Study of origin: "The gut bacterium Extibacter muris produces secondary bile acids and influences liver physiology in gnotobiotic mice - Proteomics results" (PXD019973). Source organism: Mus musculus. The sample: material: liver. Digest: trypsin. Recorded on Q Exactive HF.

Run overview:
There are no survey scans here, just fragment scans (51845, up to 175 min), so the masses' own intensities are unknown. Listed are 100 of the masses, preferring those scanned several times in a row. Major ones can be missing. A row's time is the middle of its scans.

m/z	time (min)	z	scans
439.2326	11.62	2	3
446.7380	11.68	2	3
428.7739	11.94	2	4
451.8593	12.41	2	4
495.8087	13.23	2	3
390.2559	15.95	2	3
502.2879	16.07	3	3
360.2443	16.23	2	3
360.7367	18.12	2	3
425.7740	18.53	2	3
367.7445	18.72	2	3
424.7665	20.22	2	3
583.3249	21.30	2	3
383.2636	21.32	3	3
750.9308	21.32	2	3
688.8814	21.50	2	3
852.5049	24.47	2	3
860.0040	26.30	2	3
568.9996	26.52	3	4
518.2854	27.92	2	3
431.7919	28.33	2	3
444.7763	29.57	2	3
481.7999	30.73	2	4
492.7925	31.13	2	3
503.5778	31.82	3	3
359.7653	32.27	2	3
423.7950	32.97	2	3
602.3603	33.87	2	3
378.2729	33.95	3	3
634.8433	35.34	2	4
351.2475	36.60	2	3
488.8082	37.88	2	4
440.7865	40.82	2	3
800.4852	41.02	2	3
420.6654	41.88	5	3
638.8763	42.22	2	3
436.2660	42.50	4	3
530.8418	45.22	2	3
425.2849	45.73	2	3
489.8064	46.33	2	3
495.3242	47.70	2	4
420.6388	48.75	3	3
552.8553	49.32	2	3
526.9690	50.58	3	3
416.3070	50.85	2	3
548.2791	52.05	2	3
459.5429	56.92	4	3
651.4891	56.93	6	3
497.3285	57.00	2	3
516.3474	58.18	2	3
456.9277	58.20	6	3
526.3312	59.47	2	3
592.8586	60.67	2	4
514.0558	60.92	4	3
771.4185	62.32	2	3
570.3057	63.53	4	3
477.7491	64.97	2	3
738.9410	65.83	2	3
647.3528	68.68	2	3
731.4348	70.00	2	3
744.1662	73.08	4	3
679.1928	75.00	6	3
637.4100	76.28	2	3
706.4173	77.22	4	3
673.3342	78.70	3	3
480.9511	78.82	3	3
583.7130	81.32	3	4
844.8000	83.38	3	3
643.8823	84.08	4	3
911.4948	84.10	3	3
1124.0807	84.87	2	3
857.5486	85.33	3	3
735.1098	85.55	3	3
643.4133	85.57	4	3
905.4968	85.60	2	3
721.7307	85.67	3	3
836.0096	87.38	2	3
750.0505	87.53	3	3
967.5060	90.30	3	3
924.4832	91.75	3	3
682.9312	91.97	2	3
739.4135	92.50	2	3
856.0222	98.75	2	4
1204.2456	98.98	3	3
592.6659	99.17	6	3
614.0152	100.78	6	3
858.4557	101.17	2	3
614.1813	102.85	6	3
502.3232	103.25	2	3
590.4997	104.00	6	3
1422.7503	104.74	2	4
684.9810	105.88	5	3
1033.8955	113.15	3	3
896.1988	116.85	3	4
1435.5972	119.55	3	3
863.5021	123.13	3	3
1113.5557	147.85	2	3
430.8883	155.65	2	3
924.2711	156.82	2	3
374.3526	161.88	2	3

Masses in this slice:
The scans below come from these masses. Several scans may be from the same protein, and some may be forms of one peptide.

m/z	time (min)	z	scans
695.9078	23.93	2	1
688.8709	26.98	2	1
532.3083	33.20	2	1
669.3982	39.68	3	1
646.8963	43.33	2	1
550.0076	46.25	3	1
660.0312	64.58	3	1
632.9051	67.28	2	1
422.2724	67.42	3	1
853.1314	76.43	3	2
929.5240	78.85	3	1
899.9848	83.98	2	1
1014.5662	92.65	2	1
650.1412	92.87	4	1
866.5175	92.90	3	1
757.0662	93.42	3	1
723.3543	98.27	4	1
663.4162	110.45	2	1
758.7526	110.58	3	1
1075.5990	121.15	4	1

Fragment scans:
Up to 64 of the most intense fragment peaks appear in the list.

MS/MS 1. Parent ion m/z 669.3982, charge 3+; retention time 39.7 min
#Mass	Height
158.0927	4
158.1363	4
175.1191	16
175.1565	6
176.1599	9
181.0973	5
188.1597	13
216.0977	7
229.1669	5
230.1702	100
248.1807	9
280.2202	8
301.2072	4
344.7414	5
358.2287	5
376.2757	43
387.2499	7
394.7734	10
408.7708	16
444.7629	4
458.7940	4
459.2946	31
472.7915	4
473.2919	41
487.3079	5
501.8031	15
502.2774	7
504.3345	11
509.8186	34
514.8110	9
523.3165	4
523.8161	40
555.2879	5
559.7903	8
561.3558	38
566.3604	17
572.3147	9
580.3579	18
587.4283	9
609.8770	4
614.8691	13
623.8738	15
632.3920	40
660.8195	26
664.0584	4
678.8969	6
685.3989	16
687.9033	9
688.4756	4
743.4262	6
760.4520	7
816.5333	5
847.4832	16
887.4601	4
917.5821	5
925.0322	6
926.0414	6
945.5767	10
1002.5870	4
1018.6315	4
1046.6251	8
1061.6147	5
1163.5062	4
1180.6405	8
Identified fragments:
376.2757 y1+
504.3345 y2+
561.3558 y3+
632.3920 y4+
760.4520 y5+
847.4832 y6+
1061.6147 y8+
587.4283 b1+
688.4756 b2+
344.7414 b2++
816.5333 b3+
408.7708 b3++
945.5767 b4+
473.2919 b4++
1046.6251 b5+
523.8161 b5++
580.3579 b6++
623.8738 b7++
687.9033 b8++
487.3079 y2-NH3+
743.4262 y5-NH3+
514.8110 b5-H2O++
614.8691 b7-H2O++
678.8969 b8-H2O++
917.5821 a4+
1018.6315 a5+
216.0977 int. SQ
230.1702 tag ion
Leading candidate: [TMT6plex]-K[TMT6plex]TQETLSQAGQK[TMT6plex] 0.99

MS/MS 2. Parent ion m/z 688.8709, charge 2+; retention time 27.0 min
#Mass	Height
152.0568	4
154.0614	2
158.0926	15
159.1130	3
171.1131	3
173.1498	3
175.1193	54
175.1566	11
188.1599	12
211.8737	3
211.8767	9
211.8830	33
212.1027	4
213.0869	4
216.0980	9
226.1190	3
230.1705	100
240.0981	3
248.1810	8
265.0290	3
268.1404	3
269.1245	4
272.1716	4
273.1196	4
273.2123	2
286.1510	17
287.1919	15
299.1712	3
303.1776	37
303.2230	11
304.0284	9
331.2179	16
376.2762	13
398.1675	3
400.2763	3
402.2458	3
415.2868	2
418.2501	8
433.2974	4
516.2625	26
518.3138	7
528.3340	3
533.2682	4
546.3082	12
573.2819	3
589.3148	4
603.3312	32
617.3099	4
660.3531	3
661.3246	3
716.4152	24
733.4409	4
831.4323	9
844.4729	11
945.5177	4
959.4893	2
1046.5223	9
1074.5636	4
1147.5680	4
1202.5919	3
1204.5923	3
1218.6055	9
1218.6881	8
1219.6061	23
Identified fragments:
175.1193 y1+
303.1776 y2+
533.2682 y4+
661.3246 y5+
831.4323 y7+
959.4893 y8+
1046.5223 y9+
331.2179 b1+
418.2501 b2+
546.3082 b3+
603.3312 b4+
716.4152 b5+
844.4729 b6+
945.5177 b7+
1074.5636 b8+
158.0926 y1-NH3+
286.1510 y2-NH3+
303.2230 a1+
518.3138 a3+
171.1131 int. GL
216.0980 int. SQ
273.1196 int. SQG
299.1712 int. QGL
230.1705 tag ion
Leading candidate: [TMT6plex]-TSQGLQTEQR 0.99

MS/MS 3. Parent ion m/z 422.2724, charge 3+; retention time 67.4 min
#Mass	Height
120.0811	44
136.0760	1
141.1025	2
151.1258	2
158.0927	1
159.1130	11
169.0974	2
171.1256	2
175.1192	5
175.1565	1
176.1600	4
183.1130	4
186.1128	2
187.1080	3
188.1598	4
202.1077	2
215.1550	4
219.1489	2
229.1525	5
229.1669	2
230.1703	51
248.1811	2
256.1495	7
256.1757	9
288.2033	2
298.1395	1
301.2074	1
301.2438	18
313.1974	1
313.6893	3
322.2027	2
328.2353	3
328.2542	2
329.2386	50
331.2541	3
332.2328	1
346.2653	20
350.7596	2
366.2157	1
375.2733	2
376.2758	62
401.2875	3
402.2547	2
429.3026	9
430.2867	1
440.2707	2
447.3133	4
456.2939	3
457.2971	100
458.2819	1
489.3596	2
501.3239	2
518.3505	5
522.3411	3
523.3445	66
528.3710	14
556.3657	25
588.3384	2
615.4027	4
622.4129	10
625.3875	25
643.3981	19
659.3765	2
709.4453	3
Identified fragments:
376.2758 y1+
523.3445 y2+
622.4129 y3+
709.4453 y4+
329.2386 b1+
457.2971 b2+
556.3657 b3+
643.3981 b4+
440.2707 b2-NH3+
625.3875 b4-H2O+
301.2438 a1+
429.3026 a2+
528.3710 a3+
615.4027 a4+
159.1130 int. VS-CO
169.0974 int. VS-H2O
187.1080 int. VS
120.0811 F immonium
230.1703 tag ion
Leading candidate: [TMT6plex]-VQVSVFK[TMT6plex] 0.99

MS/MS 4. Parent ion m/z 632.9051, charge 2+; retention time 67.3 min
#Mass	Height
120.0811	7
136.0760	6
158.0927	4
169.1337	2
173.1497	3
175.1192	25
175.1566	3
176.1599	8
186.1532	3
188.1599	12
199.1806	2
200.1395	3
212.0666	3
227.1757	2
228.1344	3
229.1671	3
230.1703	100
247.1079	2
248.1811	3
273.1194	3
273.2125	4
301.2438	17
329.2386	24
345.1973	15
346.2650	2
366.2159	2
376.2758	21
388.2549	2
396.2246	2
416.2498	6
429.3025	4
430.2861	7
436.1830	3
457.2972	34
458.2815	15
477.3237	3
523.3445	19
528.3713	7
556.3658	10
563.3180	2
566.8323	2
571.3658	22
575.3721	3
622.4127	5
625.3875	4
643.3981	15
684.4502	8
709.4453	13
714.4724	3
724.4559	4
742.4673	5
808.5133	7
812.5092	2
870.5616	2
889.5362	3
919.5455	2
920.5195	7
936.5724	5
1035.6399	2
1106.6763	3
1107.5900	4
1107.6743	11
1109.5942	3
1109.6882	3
Same neutral mass as scan 3, at another charge and at about the same time. Shared peaks include that scan's b1+, b2+, b3+, b4+, y1+, y2+, y3+ and y4+.
Identified fragments:
376.2758 y1+
523.3445 y2+
622.4127 y3+
709.4453 y4+
808.5133 y5+
936.5724 y6+
329.2386 b1+
457.2972 b2+
556.3658 b3+
643.3981 b4+
742.4673 b5+
889.5362 b6+
919.5455 y6-NH3+
625.3875 b4-H2O+
724.4559 b5-H2O+
301.2438 a1+
429.3025 a2+
528.3713 a3+
714.4724 a5+
120.0811 F immonium
230.1703 tag ion
Leading candidate: [TMT6plex]-VQVSVFK[TMT6plex] 0.99
Probable co-eluting peptide: [TMT6plex]-DILIQYDR (2+), giving y1+ 175.1192, b2+ 458.2815, b3+ 571.3658, b4+ 684.4502, b5+ 812.5092, y7+ 920.5195

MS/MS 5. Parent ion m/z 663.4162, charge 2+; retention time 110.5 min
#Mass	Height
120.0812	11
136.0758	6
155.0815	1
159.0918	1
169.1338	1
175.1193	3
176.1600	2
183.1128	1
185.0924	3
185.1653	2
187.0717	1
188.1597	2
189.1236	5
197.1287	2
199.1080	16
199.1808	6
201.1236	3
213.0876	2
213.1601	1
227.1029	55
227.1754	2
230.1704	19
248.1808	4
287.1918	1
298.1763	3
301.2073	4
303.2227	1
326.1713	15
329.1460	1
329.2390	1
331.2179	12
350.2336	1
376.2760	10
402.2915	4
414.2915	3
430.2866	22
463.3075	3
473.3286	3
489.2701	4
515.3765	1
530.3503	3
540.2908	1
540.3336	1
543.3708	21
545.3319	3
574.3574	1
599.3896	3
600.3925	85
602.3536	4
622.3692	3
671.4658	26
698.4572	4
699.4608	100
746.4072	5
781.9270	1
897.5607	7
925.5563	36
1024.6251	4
Identified fragments:
189.1236 y2+
331.2179 b1+
430.2866 b2+
543.3708 b3+
600.3925 b4+
699.4608 b5+
925.5563 b7+
1024.6251 b8+
303.2227 a1+
402.2915 a2+
515.3765 a3+
671.4658 a5+
897.5607 a7+
169.1338 int. VP-CO
185.1653 int. VL-CO
197.1287 int. VP
199.1080 int. PE-CO
199.1808 int. LL-CO
213.1601 int. VL
227.1029 int. PE
227.1754 int. LL
326.1713 int. VPE
230.1704 tag ion
Leading candidate: [TMT6plex]-TVLGVPEVLLG 0.99

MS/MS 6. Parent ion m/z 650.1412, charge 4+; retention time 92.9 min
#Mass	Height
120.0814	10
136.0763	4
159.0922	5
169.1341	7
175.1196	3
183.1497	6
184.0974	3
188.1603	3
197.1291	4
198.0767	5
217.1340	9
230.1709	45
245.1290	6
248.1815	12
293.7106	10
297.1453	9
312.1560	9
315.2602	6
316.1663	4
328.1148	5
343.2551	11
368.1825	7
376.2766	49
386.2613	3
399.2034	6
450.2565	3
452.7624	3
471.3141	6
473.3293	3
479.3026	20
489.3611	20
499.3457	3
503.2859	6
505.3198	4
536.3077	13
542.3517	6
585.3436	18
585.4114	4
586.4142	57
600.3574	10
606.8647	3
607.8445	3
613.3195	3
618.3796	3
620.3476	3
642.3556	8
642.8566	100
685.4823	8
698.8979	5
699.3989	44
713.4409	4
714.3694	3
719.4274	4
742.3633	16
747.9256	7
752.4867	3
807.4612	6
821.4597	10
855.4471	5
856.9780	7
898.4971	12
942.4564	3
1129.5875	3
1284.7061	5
Identified fragments:
376.2766 y1+
489.3611 y2+
586.4142 y3+
293.7106 y3++
685.4823 y4+
343.2551 b1+
503.2859 b2+
479.3026 b4++
585.3436 b6++
1284.7061 b7+
642.8566 b7++
699.3989 b8++
747.9256 b9++
821.4597 b10++
856.9780 b11++
898.4971 b12-H2O++
315.2602 a1+
169.1341 int. VP-CO
197.1291 int. VP
217.1340 int. PF-CO
245.1290 int. PF
316.1663 int. PFA
328.1148 int. PDD
120.0814 F immonium
230.1709 tag ion
Leading candidate: [TMT6plex]-IC[Carbamidomethyl]PK[TMT6plex]PDDLPFATVVPLK[TMT6plex] 0.99

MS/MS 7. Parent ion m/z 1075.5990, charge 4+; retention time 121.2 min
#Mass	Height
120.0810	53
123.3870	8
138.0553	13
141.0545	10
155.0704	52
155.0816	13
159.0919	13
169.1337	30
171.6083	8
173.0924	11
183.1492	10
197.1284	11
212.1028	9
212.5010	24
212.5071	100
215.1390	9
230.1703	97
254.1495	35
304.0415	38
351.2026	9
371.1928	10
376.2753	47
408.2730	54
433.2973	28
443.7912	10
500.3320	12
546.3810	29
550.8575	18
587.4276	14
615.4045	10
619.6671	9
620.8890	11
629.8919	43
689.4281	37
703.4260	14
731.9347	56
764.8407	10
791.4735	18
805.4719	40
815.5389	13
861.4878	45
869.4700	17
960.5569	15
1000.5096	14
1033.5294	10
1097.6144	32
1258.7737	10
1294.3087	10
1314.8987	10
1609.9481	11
Identified fragments:
376.2753 y1+
433.2973 y2+
546.3810 y3+
861.4878 y6+
960.5569 y7+
1097.6144 y8+
1033.5294 y29+++
587.4276 b1+
815.5389 b3+
408.2730 b3++
443.7912 b4++
500.3320 b5++
550.8575 b6++
1258.7737 b8+
629.8919 b8++
703.4260 b9++
731.9347 b10++
1609.9481 b11+
805.4719 b11++
620.8890 b8-H2O++
155.0816 int. AT-H2O
169.1337 int. PV-CO
173.0924 int. AT
197.1284 int. PV
215.1390 int. LT
254.1495 int. PVG
371.1928 int. VGVD
120.0810 F immonium
230.1703 tag ion
Leading candidate: [TMT6plex]-K[TMT6plex]LDALTTGFGFPVGAATLADEVGVDVAQHVAEDLGK[TMT6plex] 0.90

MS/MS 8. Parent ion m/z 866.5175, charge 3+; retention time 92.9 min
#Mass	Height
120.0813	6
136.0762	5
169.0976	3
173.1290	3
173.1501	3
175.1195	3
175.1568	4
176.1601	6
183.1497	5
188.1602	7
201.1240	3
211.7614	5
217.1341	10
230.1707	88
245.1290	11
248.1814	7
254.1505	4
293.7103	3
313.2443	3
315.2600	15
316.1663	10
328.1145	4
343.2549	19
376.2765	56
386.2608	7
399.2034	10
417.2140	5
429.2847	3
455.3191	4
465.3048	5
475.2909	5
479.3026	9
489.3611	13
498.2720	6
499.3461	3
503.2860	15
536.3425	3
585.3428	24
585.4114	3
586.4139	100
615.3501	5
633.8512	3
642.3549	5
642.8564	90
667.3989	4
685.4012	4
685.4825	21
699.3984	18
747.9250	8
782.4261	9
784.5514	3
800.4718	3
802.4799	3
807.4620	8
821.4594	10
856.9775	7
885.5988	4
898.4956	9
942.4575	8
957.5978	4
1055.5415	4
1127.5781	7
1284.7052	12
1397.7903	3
Same neutral mass as scan 6, at another charge and at about the same time. The peaks in common include that scan's b9++, b10++, b11++, y1+, y2+, y3+, y3++ and y4+.
Identified fragments:
376.2765 y1+
489.3611 y2+
586.4139 y3+
293.7103 y3++
685.4825 y4+
784.5514 y5+
885.5988 y6+
343.2549 b1+
503.2860 b2+
957.5978 b4+
479.3026 b4++
585.3428 b6++
1284.7052 b7+
642.8564 b7++
1397.7903 b8+
699.3984 b8++
747.9250 b9++
821.4594 b10++
856.9775 b11++
633.8512 b7-H2O++
898.4956 b12-H2O++
315.2600 a1+
475.2909 a2+
173.1290 int. TV-CO
201.1240 int. TV
217.1341 int. PF-CO
245.1290 int. PF
316.1663 int. PFA
328.1145 int. PDD
417.2140 int. PFAT
455.3191 int. PK[TMT6plex]
615.3501 int. C[Carbamidomethyl]PK[TMT6plex]
667.3989 int. PK[TMT6plex]PD
782.4261 int. PK[TMT6plex]PDD
120.0813 F immonium
230.1707 tag ion
Leading candidate: [TMT6plex]-IC[Carbamidomethyl]PK[TMT6plex]PDDLPFATVVPLK[TMT6plex] 0.99

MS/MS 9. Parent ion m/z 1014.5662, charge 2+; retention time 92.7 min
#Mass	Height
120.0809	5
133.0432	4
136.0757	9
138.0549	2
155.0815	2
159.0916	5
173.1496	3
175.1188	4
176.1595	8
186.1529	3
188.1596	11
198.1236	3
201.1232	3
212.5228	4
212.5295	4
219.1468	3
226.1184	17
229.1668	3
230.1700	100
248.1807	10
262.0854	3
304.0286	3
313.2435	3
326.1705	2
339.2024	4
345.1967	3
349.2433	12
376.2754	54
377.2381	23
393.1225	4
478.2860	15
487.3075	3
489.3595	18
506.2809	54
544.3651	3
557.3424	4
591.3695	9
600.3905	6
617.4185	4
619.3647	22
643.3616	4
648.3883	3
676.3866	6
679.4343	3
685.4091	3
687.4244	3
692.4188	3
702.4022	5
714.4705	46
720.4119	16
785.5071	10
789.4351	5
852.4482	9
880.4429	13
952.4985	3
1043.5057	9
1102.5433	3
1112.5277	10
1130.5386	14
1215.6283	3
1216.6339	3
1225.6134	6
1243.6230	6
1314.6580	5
Identified fragments:
376.2754 y1+
489.3595 y2+
617.4185 y3+
714.4705 y4+
785.5071 y5+
377.2381 b1+
506.2809 b2+
619.3647 b3+
720.4119 b4+
880.4429 b5+
1043.5057 b6+
1130.5386 b7+
1243.6230 b8+
1314.6580 b9+
600.3905 y3-NH3+
702.4022 b4-H2O+
1112.5277 b7-H2O+
1225.6134 b8-H2O+
349.2433 a1+
478.2860 a2+
591.3695 a3+
692.4188 a4+
852.4482 a5+
1102.5433 a7+
1215.6283 a8+
198.1236 int. PQ-CO
201.1232 int. SL
226.1184 int. PQ
262.0854 int. TC[Carbamidomethyl]
339.2024 int. PQI
120.0809 F immonium
133.0432 C(cam) immonium
136.0757 Y immonium
230.1700 tag ion
1216.6339 a8+ isotope
Leading candidate: [TMT6plex]-FELTC[Carbamidomethyl]YSLAPQIK[TMT6plex] 0.99

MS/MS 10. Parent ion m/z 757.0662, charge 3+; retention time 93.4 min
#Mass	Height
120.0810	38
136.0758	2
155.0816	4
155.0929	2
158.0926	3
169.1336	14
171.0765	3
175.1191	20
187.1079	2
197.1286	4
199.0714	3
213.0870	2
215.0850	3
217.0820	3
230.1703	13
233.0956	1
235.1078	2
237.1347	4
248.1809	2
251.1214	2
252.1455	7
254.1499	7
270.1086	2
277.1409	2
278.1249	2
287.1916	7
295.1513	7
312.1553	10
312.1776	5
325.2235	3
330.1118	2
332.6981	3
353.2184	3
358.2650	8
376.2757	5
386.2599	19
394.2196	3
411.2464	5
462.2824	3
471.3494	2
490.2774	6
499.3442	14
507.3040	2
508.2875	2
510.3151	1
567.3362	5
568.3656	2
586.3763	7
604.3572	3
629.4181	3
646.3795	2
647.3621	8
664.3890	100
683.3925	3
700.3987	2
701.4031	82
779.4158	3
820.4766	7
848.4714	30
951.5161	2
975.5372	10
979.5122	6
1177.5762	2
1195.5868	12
Identified fragments:
175.1191 y1+
312.1776 y2+
411.2464 y3+
510.3151 y4+
567.3362 y5+
664.3890 y6+
332.6981 y6++
779.4158 y7+
975.5372 y9+
287.1916 b1+
386.2599 b2+
499.3442 b3+
586.3763 b4+
701.4031 b5+
848.4714 b6+
979.5122 b7+
1195.5868 b9+
158.0926 y1-NH3+
295.1513 y2-NH3+
394.2196 y3-NH3+
647.3621 y6-NH3+
568.3656 b4-H2O+
683.3925 b5-H2O+
1177.5762 b9-H2O+
358.2650 a2+
471.3494 a3+
820.4766 a6+
951.5161 a7+
155.0816 int. PG
169.1336 int. VP-CO
197.1286 int. VP
199.0714 int. TD-H2O
213.0870 int. DP
215.0850 int. MT-H2O
217.0820 int. TD
233.0956 int. MT
237.1347 int. VH
254.1499 int. PGV
270.1086 int. DPG
312.1553 int. DVP
353.2184 int. PGVV
490.2774 int. PGVVH
120.0810 F immonium
230.1703 tag ion
Leading candidate: [TMT6plex]-GVLSDFMTDVPVDPGVVHR 0.99

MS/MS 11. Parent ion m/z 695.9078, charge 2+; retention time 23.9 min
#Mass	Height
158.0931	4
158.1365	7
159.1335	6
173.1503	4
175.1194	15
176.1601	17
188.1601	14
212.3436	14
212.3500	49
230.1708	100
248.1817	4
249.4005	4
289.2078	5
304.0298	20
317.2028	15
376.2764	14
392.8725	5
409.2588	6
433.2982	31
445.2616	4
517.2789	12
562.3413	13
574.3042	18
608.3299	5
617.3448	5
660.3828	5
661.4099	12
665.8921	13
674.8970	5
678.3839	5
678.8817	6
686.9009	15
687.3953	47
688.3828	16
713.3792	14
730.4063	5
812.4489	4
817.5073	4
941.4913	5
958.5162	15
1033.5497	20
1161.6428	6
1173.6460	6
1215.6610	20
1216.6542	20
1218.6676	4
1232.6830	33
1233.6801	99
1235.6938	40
Identified fragments:
376.2764 y1+
433.2982 y2+
562.3413 y3+
661.4099 y4+
817.5073 y5+
409.2588 y5++
317.2028 b1+
445.2616 b2+
574.3042 b3+
730.4063 b4+
958.5162 b6+
713.3792 b4-NH3+
812.4489 b5-NH3+
941.4913 b6-NH3+
289.2078 a1+
686.9009 prec-H2O++
687.3953 prec-NH3++
230.1708 tag ion
Leading candidate: [TMT6plex]-SQERVEGK[TMT6plex] 0.99

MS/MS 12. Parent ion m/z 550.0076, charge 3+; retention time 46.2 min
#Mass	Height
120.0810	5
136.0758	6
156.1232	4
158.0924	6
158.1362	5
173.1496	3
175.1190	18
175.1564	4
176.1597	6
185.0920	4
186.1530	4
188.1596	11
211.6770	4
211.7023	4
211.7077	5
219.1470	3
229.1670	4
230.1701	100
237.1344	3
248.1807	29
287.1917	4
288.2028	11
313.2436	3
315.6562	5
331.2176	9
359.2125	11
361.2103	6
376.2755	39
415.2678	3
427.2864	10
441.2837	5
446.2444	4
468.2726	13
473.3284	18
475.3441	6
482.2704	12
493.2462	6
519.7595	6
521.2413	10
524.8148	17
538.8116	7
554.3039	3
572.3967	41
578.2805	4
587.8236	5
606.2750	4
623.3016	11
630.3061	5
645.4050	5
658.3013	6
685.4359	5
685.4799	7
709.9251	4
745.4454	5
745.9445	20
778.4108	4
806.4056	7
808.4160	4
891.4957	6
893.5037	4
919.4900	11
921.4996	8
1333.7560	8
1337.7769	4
Identified fragments:
376.2755 y1+
475.3441 y2+
572.3967 y3+
685.4799 y4+
645.4050 y7++
359.2125 b1+
446.2444 b2+
606.2750 b3+
482.2704 b4++
538.8116 b5++
331.2176 a1+
578.2805 a3+
230.1701 tag ion
Leading candidate: [TMT6plex]-ESC[Carbamidomethyl]K[TMT6plex]LPVK[TMT6plex] 0.99

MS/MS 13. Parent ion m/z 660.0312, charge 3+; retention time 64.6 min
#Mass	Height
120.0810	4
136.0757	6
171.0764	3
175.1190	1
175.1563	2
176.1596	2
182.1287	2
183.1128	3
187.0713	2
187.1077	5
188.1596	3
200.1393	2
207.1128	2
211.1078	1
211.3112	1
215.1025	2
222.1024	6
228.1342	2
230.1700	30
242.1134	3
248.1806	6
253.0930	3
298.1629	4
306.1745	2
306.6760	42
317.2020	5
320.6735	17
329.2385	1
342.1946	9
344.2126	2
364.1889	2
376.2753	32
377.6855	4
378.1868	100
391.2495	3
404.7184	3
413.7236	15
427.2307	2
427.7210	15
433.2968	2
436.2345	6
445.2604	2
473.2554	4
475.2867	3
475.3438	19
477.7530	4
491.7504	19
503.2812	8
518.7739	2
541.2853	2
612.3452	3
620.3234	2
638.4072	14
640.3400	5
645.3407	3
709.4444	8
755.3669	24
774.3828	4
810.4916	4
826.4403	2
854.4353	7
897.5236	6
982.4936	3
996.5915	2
Identified fragments:
376.2753 y1+
475.3438 y2+
638.4072 y3+
709.4444 y4+
810.4916 y5+
897.5236 y6+
996.5915 y7+
317.2020 b1+
503.2812 b2+
640.3400 b3+
320.6735 b3++
755.3669 b4+
378.1868 b4++
854.4353 b5+
427.7210 b5++
982.4936 b6+
491.7504 b6++
541.2853 b7++
475.2867 a2+
612.3452 a3+
826.4403 a5+
187.1077 int. VS
200.1393 int. VQ-CO
215.1025 int. DV
228.1342 int. VQ
253.0930 int. HD
136.0757 Y immonium
230.1700 tag ion
Leading candidate: [TMT6plex]-SWHDVQVSTAYVK[TMT6plex] 0.99

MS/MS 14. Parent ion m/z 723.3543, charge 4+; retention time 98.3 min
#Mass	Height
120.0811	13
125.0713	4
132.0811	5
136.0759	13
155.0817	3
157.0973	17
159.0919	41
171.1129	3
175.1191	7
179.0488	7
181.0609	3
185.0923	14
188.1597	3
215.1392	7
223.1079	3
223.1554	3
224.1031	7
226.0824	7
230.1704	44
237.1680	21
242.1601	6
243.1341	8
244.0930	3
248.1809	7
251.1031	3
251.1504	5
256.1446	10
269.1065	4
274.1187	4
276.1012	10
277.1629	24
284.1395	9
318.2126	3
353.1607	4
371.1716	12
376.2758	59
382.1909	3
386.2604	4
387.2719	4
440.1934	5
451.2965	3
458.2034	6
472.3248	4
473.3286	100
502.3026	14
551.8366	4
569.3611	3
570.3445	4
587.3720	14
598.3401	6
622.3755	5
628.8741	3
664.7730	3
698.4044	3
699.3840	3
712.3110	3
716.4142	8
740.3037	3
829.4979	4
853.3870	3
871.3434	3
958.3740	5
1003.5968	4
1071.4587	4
Identified fragments:
376.2758 y1+
473.3286 y2+
237.1680 y2++
587.3720 y3+
716.4142 y4+
829.4979 y5+
185.0923 b2+
371.1716 b3+
458.2034 b4+
664.7730 b11++
569.3611 y3-H2O+
570.3445 y3-NH3+
698.4044 y4-H2O+
699.3840 y4-NH3+
353.1607 b3-H2O+
440.1934 b4-H2O+
712.3110 b12-H2O++
157.0973 a2+
171.1129 int. GI
215.1392 int. LE-CO
223.1079 int. SY-CO
223.1554 int. HI-CO
226.0824 int. EN-H2O
243.1341 int. LE
244.0930 int. EN
251.1031 int. SY
251.1504 int. HI
256.1446 int. PW-CO
269.1065 int. MH
274.1187 int. WS
284.1395 int. PW
382.1909 int. LMH
136.0759 Y immonium
159.0919 W immonium
230.1704 tag ion
Leading candidate: SPWSMDENLMHISYEAGILENPK[TMT6plex] 0.90

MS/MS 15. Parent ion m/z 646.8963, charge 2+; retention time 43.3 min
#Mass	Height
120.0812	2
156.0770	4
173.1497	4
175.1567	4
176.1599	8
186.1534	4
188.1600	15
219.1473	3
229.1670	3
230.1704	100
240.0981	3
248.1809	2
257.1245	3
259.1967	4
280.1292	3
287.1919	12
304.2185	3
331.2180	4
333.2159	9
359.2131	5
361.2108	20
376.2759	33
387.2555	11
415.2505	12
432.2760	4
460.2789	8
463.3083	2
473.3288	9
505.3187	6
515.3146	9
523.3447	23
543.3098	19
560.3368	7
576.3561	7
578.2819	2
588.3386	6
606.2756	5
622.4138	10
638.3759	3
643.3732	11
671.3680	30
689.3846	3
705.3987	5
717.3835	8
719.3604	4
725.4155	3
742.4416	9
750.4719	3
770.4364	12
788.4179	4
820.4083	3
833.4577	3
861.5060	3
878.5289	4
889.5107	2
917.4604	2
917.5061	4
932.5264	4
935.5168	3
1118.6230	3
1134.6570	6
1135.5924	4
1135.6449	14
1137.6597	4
Identified fragments:
376.2759 y1+
523.3447 y2+
622.4138 y3+
750.4719 y4+
878.5289 y5+
287.1919 b1+
415.2505 b2+
543.3098 b3+
671.3680 b4+
770.4364 b5+
917.5061 b6+
861.5060 y5-NH3+
259.1967 a1+
387.2555 a2+
515.3146 a3+
643.3732 a4+
742.4416 a5+
889.5107 a6+
638.3759 prec-NH3++
120.0812 F immonium
230.1704 tag ion
Leading candidate: [TMT6plex]-GQQQVFK[TMT6plex] 0.90
Probable co-eluting peptide: [TMT6plex]-MVQEAEK[TMT6plex] (2+), giving b2+ 460.2789, y2+ 505.3187, y3+ 576.3561, b3+ 588.3386, y4+ 705.3987, b4+ 717.3835, b5+ 788.4179, y5+ 833.4577, b6+ 917.4604, y6+ 932.5264

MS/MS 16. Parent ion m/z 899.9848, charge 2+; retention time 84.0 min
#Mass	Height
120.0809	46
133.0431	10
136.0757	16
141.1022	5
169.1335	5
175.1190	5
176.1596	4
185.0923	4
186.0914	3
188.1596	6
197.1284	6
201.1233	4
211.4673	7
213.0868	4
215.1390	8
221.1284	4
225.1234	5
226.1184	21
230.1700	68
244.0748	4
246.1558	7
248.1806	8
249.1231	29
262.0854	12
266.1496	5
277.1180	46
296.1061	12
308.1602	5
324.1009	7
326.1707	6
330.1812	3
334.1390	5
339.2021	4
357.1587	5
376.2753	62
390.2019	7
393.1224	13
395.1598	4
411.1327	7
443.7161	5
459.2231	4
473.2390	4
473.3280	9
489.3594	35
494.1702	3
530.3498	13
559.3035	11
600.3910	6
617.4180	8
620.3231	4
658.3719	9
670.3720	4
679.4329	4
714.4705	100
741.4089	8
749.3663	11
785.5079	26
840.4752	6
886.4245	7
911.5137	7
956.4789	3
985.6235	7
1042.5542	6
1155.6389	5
Against scan 9, the neutral mass is about 229.16 Da lighter. The peaks in common include scan 9's y1+, y2+, y3+, y4+ and y5+. Shifted by that mass: scan 9's b2+ to 277.1180, b3+ to 390.2019.
Identified fragments:
376.2753 y1+
489.3594 y2+
617.4180 y3+
714.4705 y4+
785.5079 y5+
985.6235 y7+
277.1180 b2+
390.2019 b3+
600.3910 y3-NH3+
473.2390 b4-H2O+
249.1231 a2+
197.1284 int. LT-H2O
201.1233 int. SL
215.1390 int. LT
226.1184 int. PQ
244.0748 int. TC[Carbamidomethyl]-H2O
262.0854 int. TC[Carbamidomethyl]
296.1061 int. C[Carbamidomethyl]Y-CO
324.1009 int. C[Carbamidomethyl]Y
339.2021 int. PQI
393.1224 int. C[Carbamidomethyl]YS-H2O
411.1327 int. C[Carbamidomethyl]YS
120.0809 F immonium
133.0431 C(cam) immonium
136.0757 Y immonium
230.1700 tag ion
Leading candidate: FELTC[Carbamidomethyl]YSLAPQIK[TMT6plex] 0.99

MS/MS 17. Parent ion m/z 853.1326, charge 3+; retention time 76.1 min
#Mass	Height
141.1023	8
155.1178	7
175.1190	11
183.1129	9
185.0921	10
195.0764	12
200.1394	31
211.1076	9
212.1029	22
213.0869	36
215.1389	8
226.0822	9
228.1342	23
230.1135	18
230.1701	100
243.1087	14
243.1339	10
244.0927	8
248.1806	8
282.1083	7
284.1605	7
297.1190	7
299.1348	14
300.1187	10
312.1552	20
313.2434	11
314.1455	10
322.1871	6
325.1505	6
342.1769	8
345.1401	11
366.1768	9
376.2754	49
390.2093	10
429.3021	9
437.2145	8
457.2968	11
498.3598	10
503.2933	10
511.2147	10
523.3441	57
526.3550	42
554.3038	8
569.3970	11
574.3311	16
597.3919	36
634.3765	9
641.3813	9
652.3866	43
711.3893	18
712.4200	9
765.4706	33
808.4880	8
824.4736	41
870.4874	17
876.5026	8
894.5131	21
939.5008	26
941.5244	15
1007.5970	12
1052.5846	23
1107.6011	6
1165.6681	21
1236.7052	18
Identified fragments:
376.2754 y1+
523.3441 y2+
652.3866 y3+
765.4706 y4+
894.5131 y5+
1007.5970 y6+
230.1135 b2+
345.1401 b3+
870.4874 b6+
941.5244 b7+
634.3765 y3-H2O+
876.5026 y5-H2O+
212.1029 b2-H2O+
213.0869 b2-NH3+
282.1083 int. SPD-H2O
299.1348 int. PNS
300.1187 int. SPD
312.1552 int. PDV
511.2147 int. PNSPD
526.3550 int. PAK[TMT6plex]
597.3919 int. PAK[TMT6plex]A
641.3813 int. DPAK[TMT6plex]
808.4880 int. PAK[TMT6plex]APN
230.1701 tag ion
Leading candidate: TQDPAK[TMT6plex]APNSPDVLEIEFK[TMT6plex] 0.99

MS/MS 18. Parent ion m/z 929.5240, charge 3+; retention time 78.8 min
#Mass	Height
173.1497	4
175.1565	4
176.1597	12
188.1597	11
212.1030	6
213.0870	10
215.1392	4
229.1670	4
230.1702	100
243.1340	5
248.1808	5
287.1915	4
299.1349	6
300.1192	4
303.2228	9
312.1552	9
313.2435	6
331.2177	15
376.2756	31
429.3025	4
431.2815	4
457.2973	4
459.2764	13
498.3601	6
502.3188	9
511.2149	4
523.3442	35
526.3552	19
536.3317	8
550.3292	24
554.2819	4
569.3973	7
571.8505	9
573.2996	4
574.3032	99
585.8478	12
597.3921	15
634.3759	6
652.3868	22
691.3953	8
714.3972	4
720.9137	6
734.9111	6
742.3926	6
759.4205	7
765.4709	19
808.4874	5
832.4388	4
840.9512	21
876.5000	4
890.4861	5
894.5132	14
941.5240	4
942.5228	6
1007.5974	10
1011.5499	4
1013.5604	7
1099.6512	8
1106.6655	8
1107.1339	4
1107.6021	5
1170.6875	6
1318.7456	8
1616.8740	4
Relative to scan 17, this peptide measures about 229.17 Da heavier. The peaks in common include that scan's y1+, y2+, y3+, y4+, y5+ and y6+. Moved by the same mass: that scan's b2+ to 459.2764, b3+ to 574.3032, b6+ to 1099.6512, b7+ to 1170.6875.
Identified fragments:
376.2756 y1+
523.3442 y2+
652.3868 y3+
765.4709 y4+
894.5132 y5+
1007.5974 y6+
1106.6655 y7+
1318.7456 y9+
1616.8740 y12+
1107.1339 y16++
331.2177 b1+
459.2764 b2+
574.3032 b3+
742.3926 b5+
1099.6512 b6+
550.3292 b6++
1170.6875 b7+
585.8478 b7++
634.3759 b8++
691.3953 b9++
734.9111 b10++
840.9512 b12++
890.4861 b13++
1011.5499 b15++
876.5000 y5-H2O+
832.4388 b12-NH3++
303.2228 a1+
431.2815 a2+
714.3972 a5+
212.1030 int. PN
213.0870 int. DP
215.1392 int. LE-CO
243.1340 int. LE
299.1349 int. PNS
300.1192 int. SPD
312.1552 int. PDV
429.3025 int. AK[TMT6plex]
511.2149 int. PNSPD
526.3552 int. PAK[TMT6plex]
554.2819 int. PDVLE
597.3921 int. PAK[TMT6plex]A
808.4874 int. PAK[TMT6plex]APN
230.1702 tag ion
Leading candidate: [TMT6plex]-TQDPAK[TMT6plex]APNSPDVLEIEFK[TMT6plex] 0.99

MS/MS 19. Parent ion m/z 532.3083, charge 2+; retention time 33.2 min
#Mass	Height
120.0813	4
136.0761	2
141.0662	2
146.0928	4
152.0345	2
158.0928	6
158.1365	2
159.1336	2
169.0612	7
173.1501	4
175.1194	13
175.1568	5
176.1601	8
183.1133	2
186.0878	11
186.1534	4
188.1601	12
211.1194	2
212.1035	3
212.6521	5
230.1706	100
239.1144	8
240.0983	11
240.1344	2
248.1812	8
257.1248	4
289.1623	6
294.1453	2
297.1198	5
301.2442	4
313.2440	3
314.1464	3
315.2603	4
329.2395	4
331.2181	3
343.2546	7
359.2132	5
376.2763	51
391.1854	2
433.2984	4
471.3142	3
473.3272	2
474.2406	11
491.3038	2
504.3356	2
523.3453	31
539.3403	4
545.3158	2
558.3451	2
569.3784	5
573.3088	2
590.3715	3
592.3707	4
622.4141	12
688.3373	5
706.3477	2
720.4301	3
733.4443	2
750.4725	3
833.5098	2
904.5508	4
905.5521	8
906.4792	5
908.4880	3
Against scan 15, this peptide measures about 229.18 Da lighter. The peaks in common include that scan's y1+, y2+, y3+ and y4+. Shifted by that mass: that scan's b6+ to 688.3373.
Identified fragments:
376.2763 y1+
523.3453 y2+
622.4141 y3+
750.4725 y4+
186.0878 b2+
314.1464 b3+
688.3373 b6+
733.4443 y4-NH3+
169.0612 b2-NH3+
297.1198 b3-NH3+
158.0928 a2+
120.0813 F immonium
230.1706 tag ion
Leading candidate: GQQQVFK[TMT6plex] 0.98

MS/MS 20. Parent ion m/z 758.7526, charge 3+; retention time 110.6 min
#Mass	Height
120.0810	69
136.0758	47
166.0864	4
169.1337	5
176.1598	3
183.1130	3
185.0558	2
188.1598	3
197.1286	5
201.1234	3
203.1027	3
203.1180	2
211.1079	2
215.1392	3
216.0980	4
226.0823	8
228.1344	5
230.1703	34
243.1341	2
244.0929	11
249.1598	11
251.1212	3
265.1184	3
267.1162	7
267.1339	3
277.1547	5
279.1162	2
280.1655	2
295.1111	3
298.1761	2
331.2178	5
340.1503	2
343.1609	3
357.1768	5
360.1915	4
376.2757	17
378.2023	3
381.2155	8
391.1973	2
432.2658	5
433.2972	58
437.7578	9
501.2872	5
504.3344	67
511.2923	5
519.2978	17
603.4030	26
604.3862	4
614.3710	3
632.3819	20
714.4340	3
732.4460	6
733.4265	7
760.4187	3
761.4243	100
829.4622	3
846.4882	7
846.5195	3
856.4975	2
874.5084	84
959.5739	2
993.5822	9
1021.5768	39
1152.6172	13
Identified fragments:
376.2757 y1+
433.2972 y2+
504.3344 y3+
603.4030 y4+
732.4460 y5+
846.4882 y6+
959.5739 y7+
331.2178 b1+
432.2658 b2+
519.2978 b3+
632.3819 b4+
761.4243 b5+
874.5084 b6+
1021.5768 b7+
1152.6172 b8+
714.4340 y5-H2O+
829.4622 y6-NH3+
501.2872 b3-H2O+
614.3710 b4-H2O+
856.4975 b6-H2O+
604.3862 a4+
733.4265 a5+
846.5195 a6+
993.5822 a7+
183.1130 int. SL-H2O
201.1234 int. SL
215.1392 int. LE-CO
216.0980 int. NE-CO
226.0823 int. NE-H2O
228.1344 int. LN
243.1341 int. LE
244.0929 int. NE
249.1598 int. YL-CO
251.1212 int. FM-CO
267.1162 int. MY-CO
277.1547 int. YL
279.1162 int. FM
295.1111 int. MY
343.1609 int. NEV
357.1768 int. LNE
391.1973 int. YLN
120.0810 F immonium
136.0758 Y immonium
230.1703 tag ion
Leading candidate: [TMT6plex]-TTSLELFMYLNEVAGK[TMT6plex] 0.99

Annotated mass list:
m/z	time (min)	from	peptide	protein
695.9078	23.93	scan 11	[TMT6plex]-SQERVEGK[TMT6plex]	Ass1
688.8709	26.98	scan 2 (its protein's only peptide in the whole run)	[TMT6plex]-TSQGLQTEQR	C3 (rests on one peptide)
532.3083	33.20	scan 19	GQQQVFK[TMT6plex]	Hadha
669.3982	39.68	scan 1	[TMT6plex]-K[TMT6plex]TQETLSQAGQK[TMT6plex]	Tpd52l2
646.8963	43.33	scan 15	[TMT6plex]-GQQQVFK[TMT6plex]	Hadha
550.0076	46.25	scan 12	[TMT6plex]-ESC[Carbamidomethyl]K[TMT6plex]LPVK[TMT6plex]	Apoh
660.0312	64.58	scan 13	[TMT6plex]-SWHDVQVSTAYVK[TMT6plex]	Tpd52l2
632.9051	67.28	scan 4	[TMT6plex]-VQVSVFK[TMT6plex]	Ass1
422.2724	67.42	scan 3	[TMT6plex]-VQVSVFK[TMT6plex]	Ass1
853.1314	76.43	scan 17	TQDPAK[TMT6plex]APNSPDVLEIEFK[TMT6plex]	Ass1
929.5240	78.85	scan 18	[TMT6plex]-TQDPAK[TMT6plex]APNSPDVLEIEFK[TMT6plex]	Ass1
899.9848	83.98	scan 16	FELTC[Carbamidomethyl]YSLAPQIK[TMT6plex]	Ass1
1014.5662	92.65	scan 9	[TMT6plex]-FELTC[Carbamidomethyl]YSLAPQIK[TMT6plex]	Ass1
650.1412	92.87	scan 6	[TMT6plex]-IC[Carbamidomethyl]PK[TMT6plex]PDDLPFATVVPLK[TMT6plex]	Apoh
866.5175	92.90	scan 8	[TMT6plex]-IC[Carbamidomethyl]PK[TMT6plex]PDDLPFATVVPLK[TMT6plex]	Apoh
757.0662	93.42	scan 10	[TMT6plex]-GVLSDFMTDVPVDPGVVHR	Tpd52l2
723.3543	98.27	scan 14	SPWSMDENLMHISYEAGILENPK[TMT6plex]	Ass1
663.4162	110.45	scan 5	[TMT6plex]-TVLGVPEVLLG	Hadha
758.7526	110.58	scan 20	[TMT6plex]-TTSLELFMYLNEVAGK[TMT6plex]	Ass1
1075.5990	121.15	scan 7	[TMT6plex]-K[TMT6plex]LDALTTGFGFPVGAATLADEVGVDVAQHVAEDLGK[TMT6plex]	Hadha

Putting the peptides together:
- Scans 1, 10 and 13: 3 peptides of Tumor protein D54 (Tpd52l2, Q9CYZ2). These scans cover residues 16-34, 96-108 and 128-139 of its 220 residues.
- Scans 3, 4, 9, 11, 14, 16, 17, 18 and 20: 6 peptides of Argininosuccinate synthase (Ass1, P16460). These scans cover residues 128-140, 177-199, 210-228, 245-260 and 341-355 of its 412 residues.
- Scans 5, 7, 15 and 19: 3 peptides of Trifunctional enzyme subunit alpha, mitochondrial (Hadha, Q8BMS1). These scans cover residues 167-177, 400-406 and 570-605 of its 763 residues.
- Scans 6, 8 and 12: 2 peptides of Beta-2-glycoprotein 1 (Apoh, Q01339). These scans cover residues 22-38 and 262-269 of its 345 residues.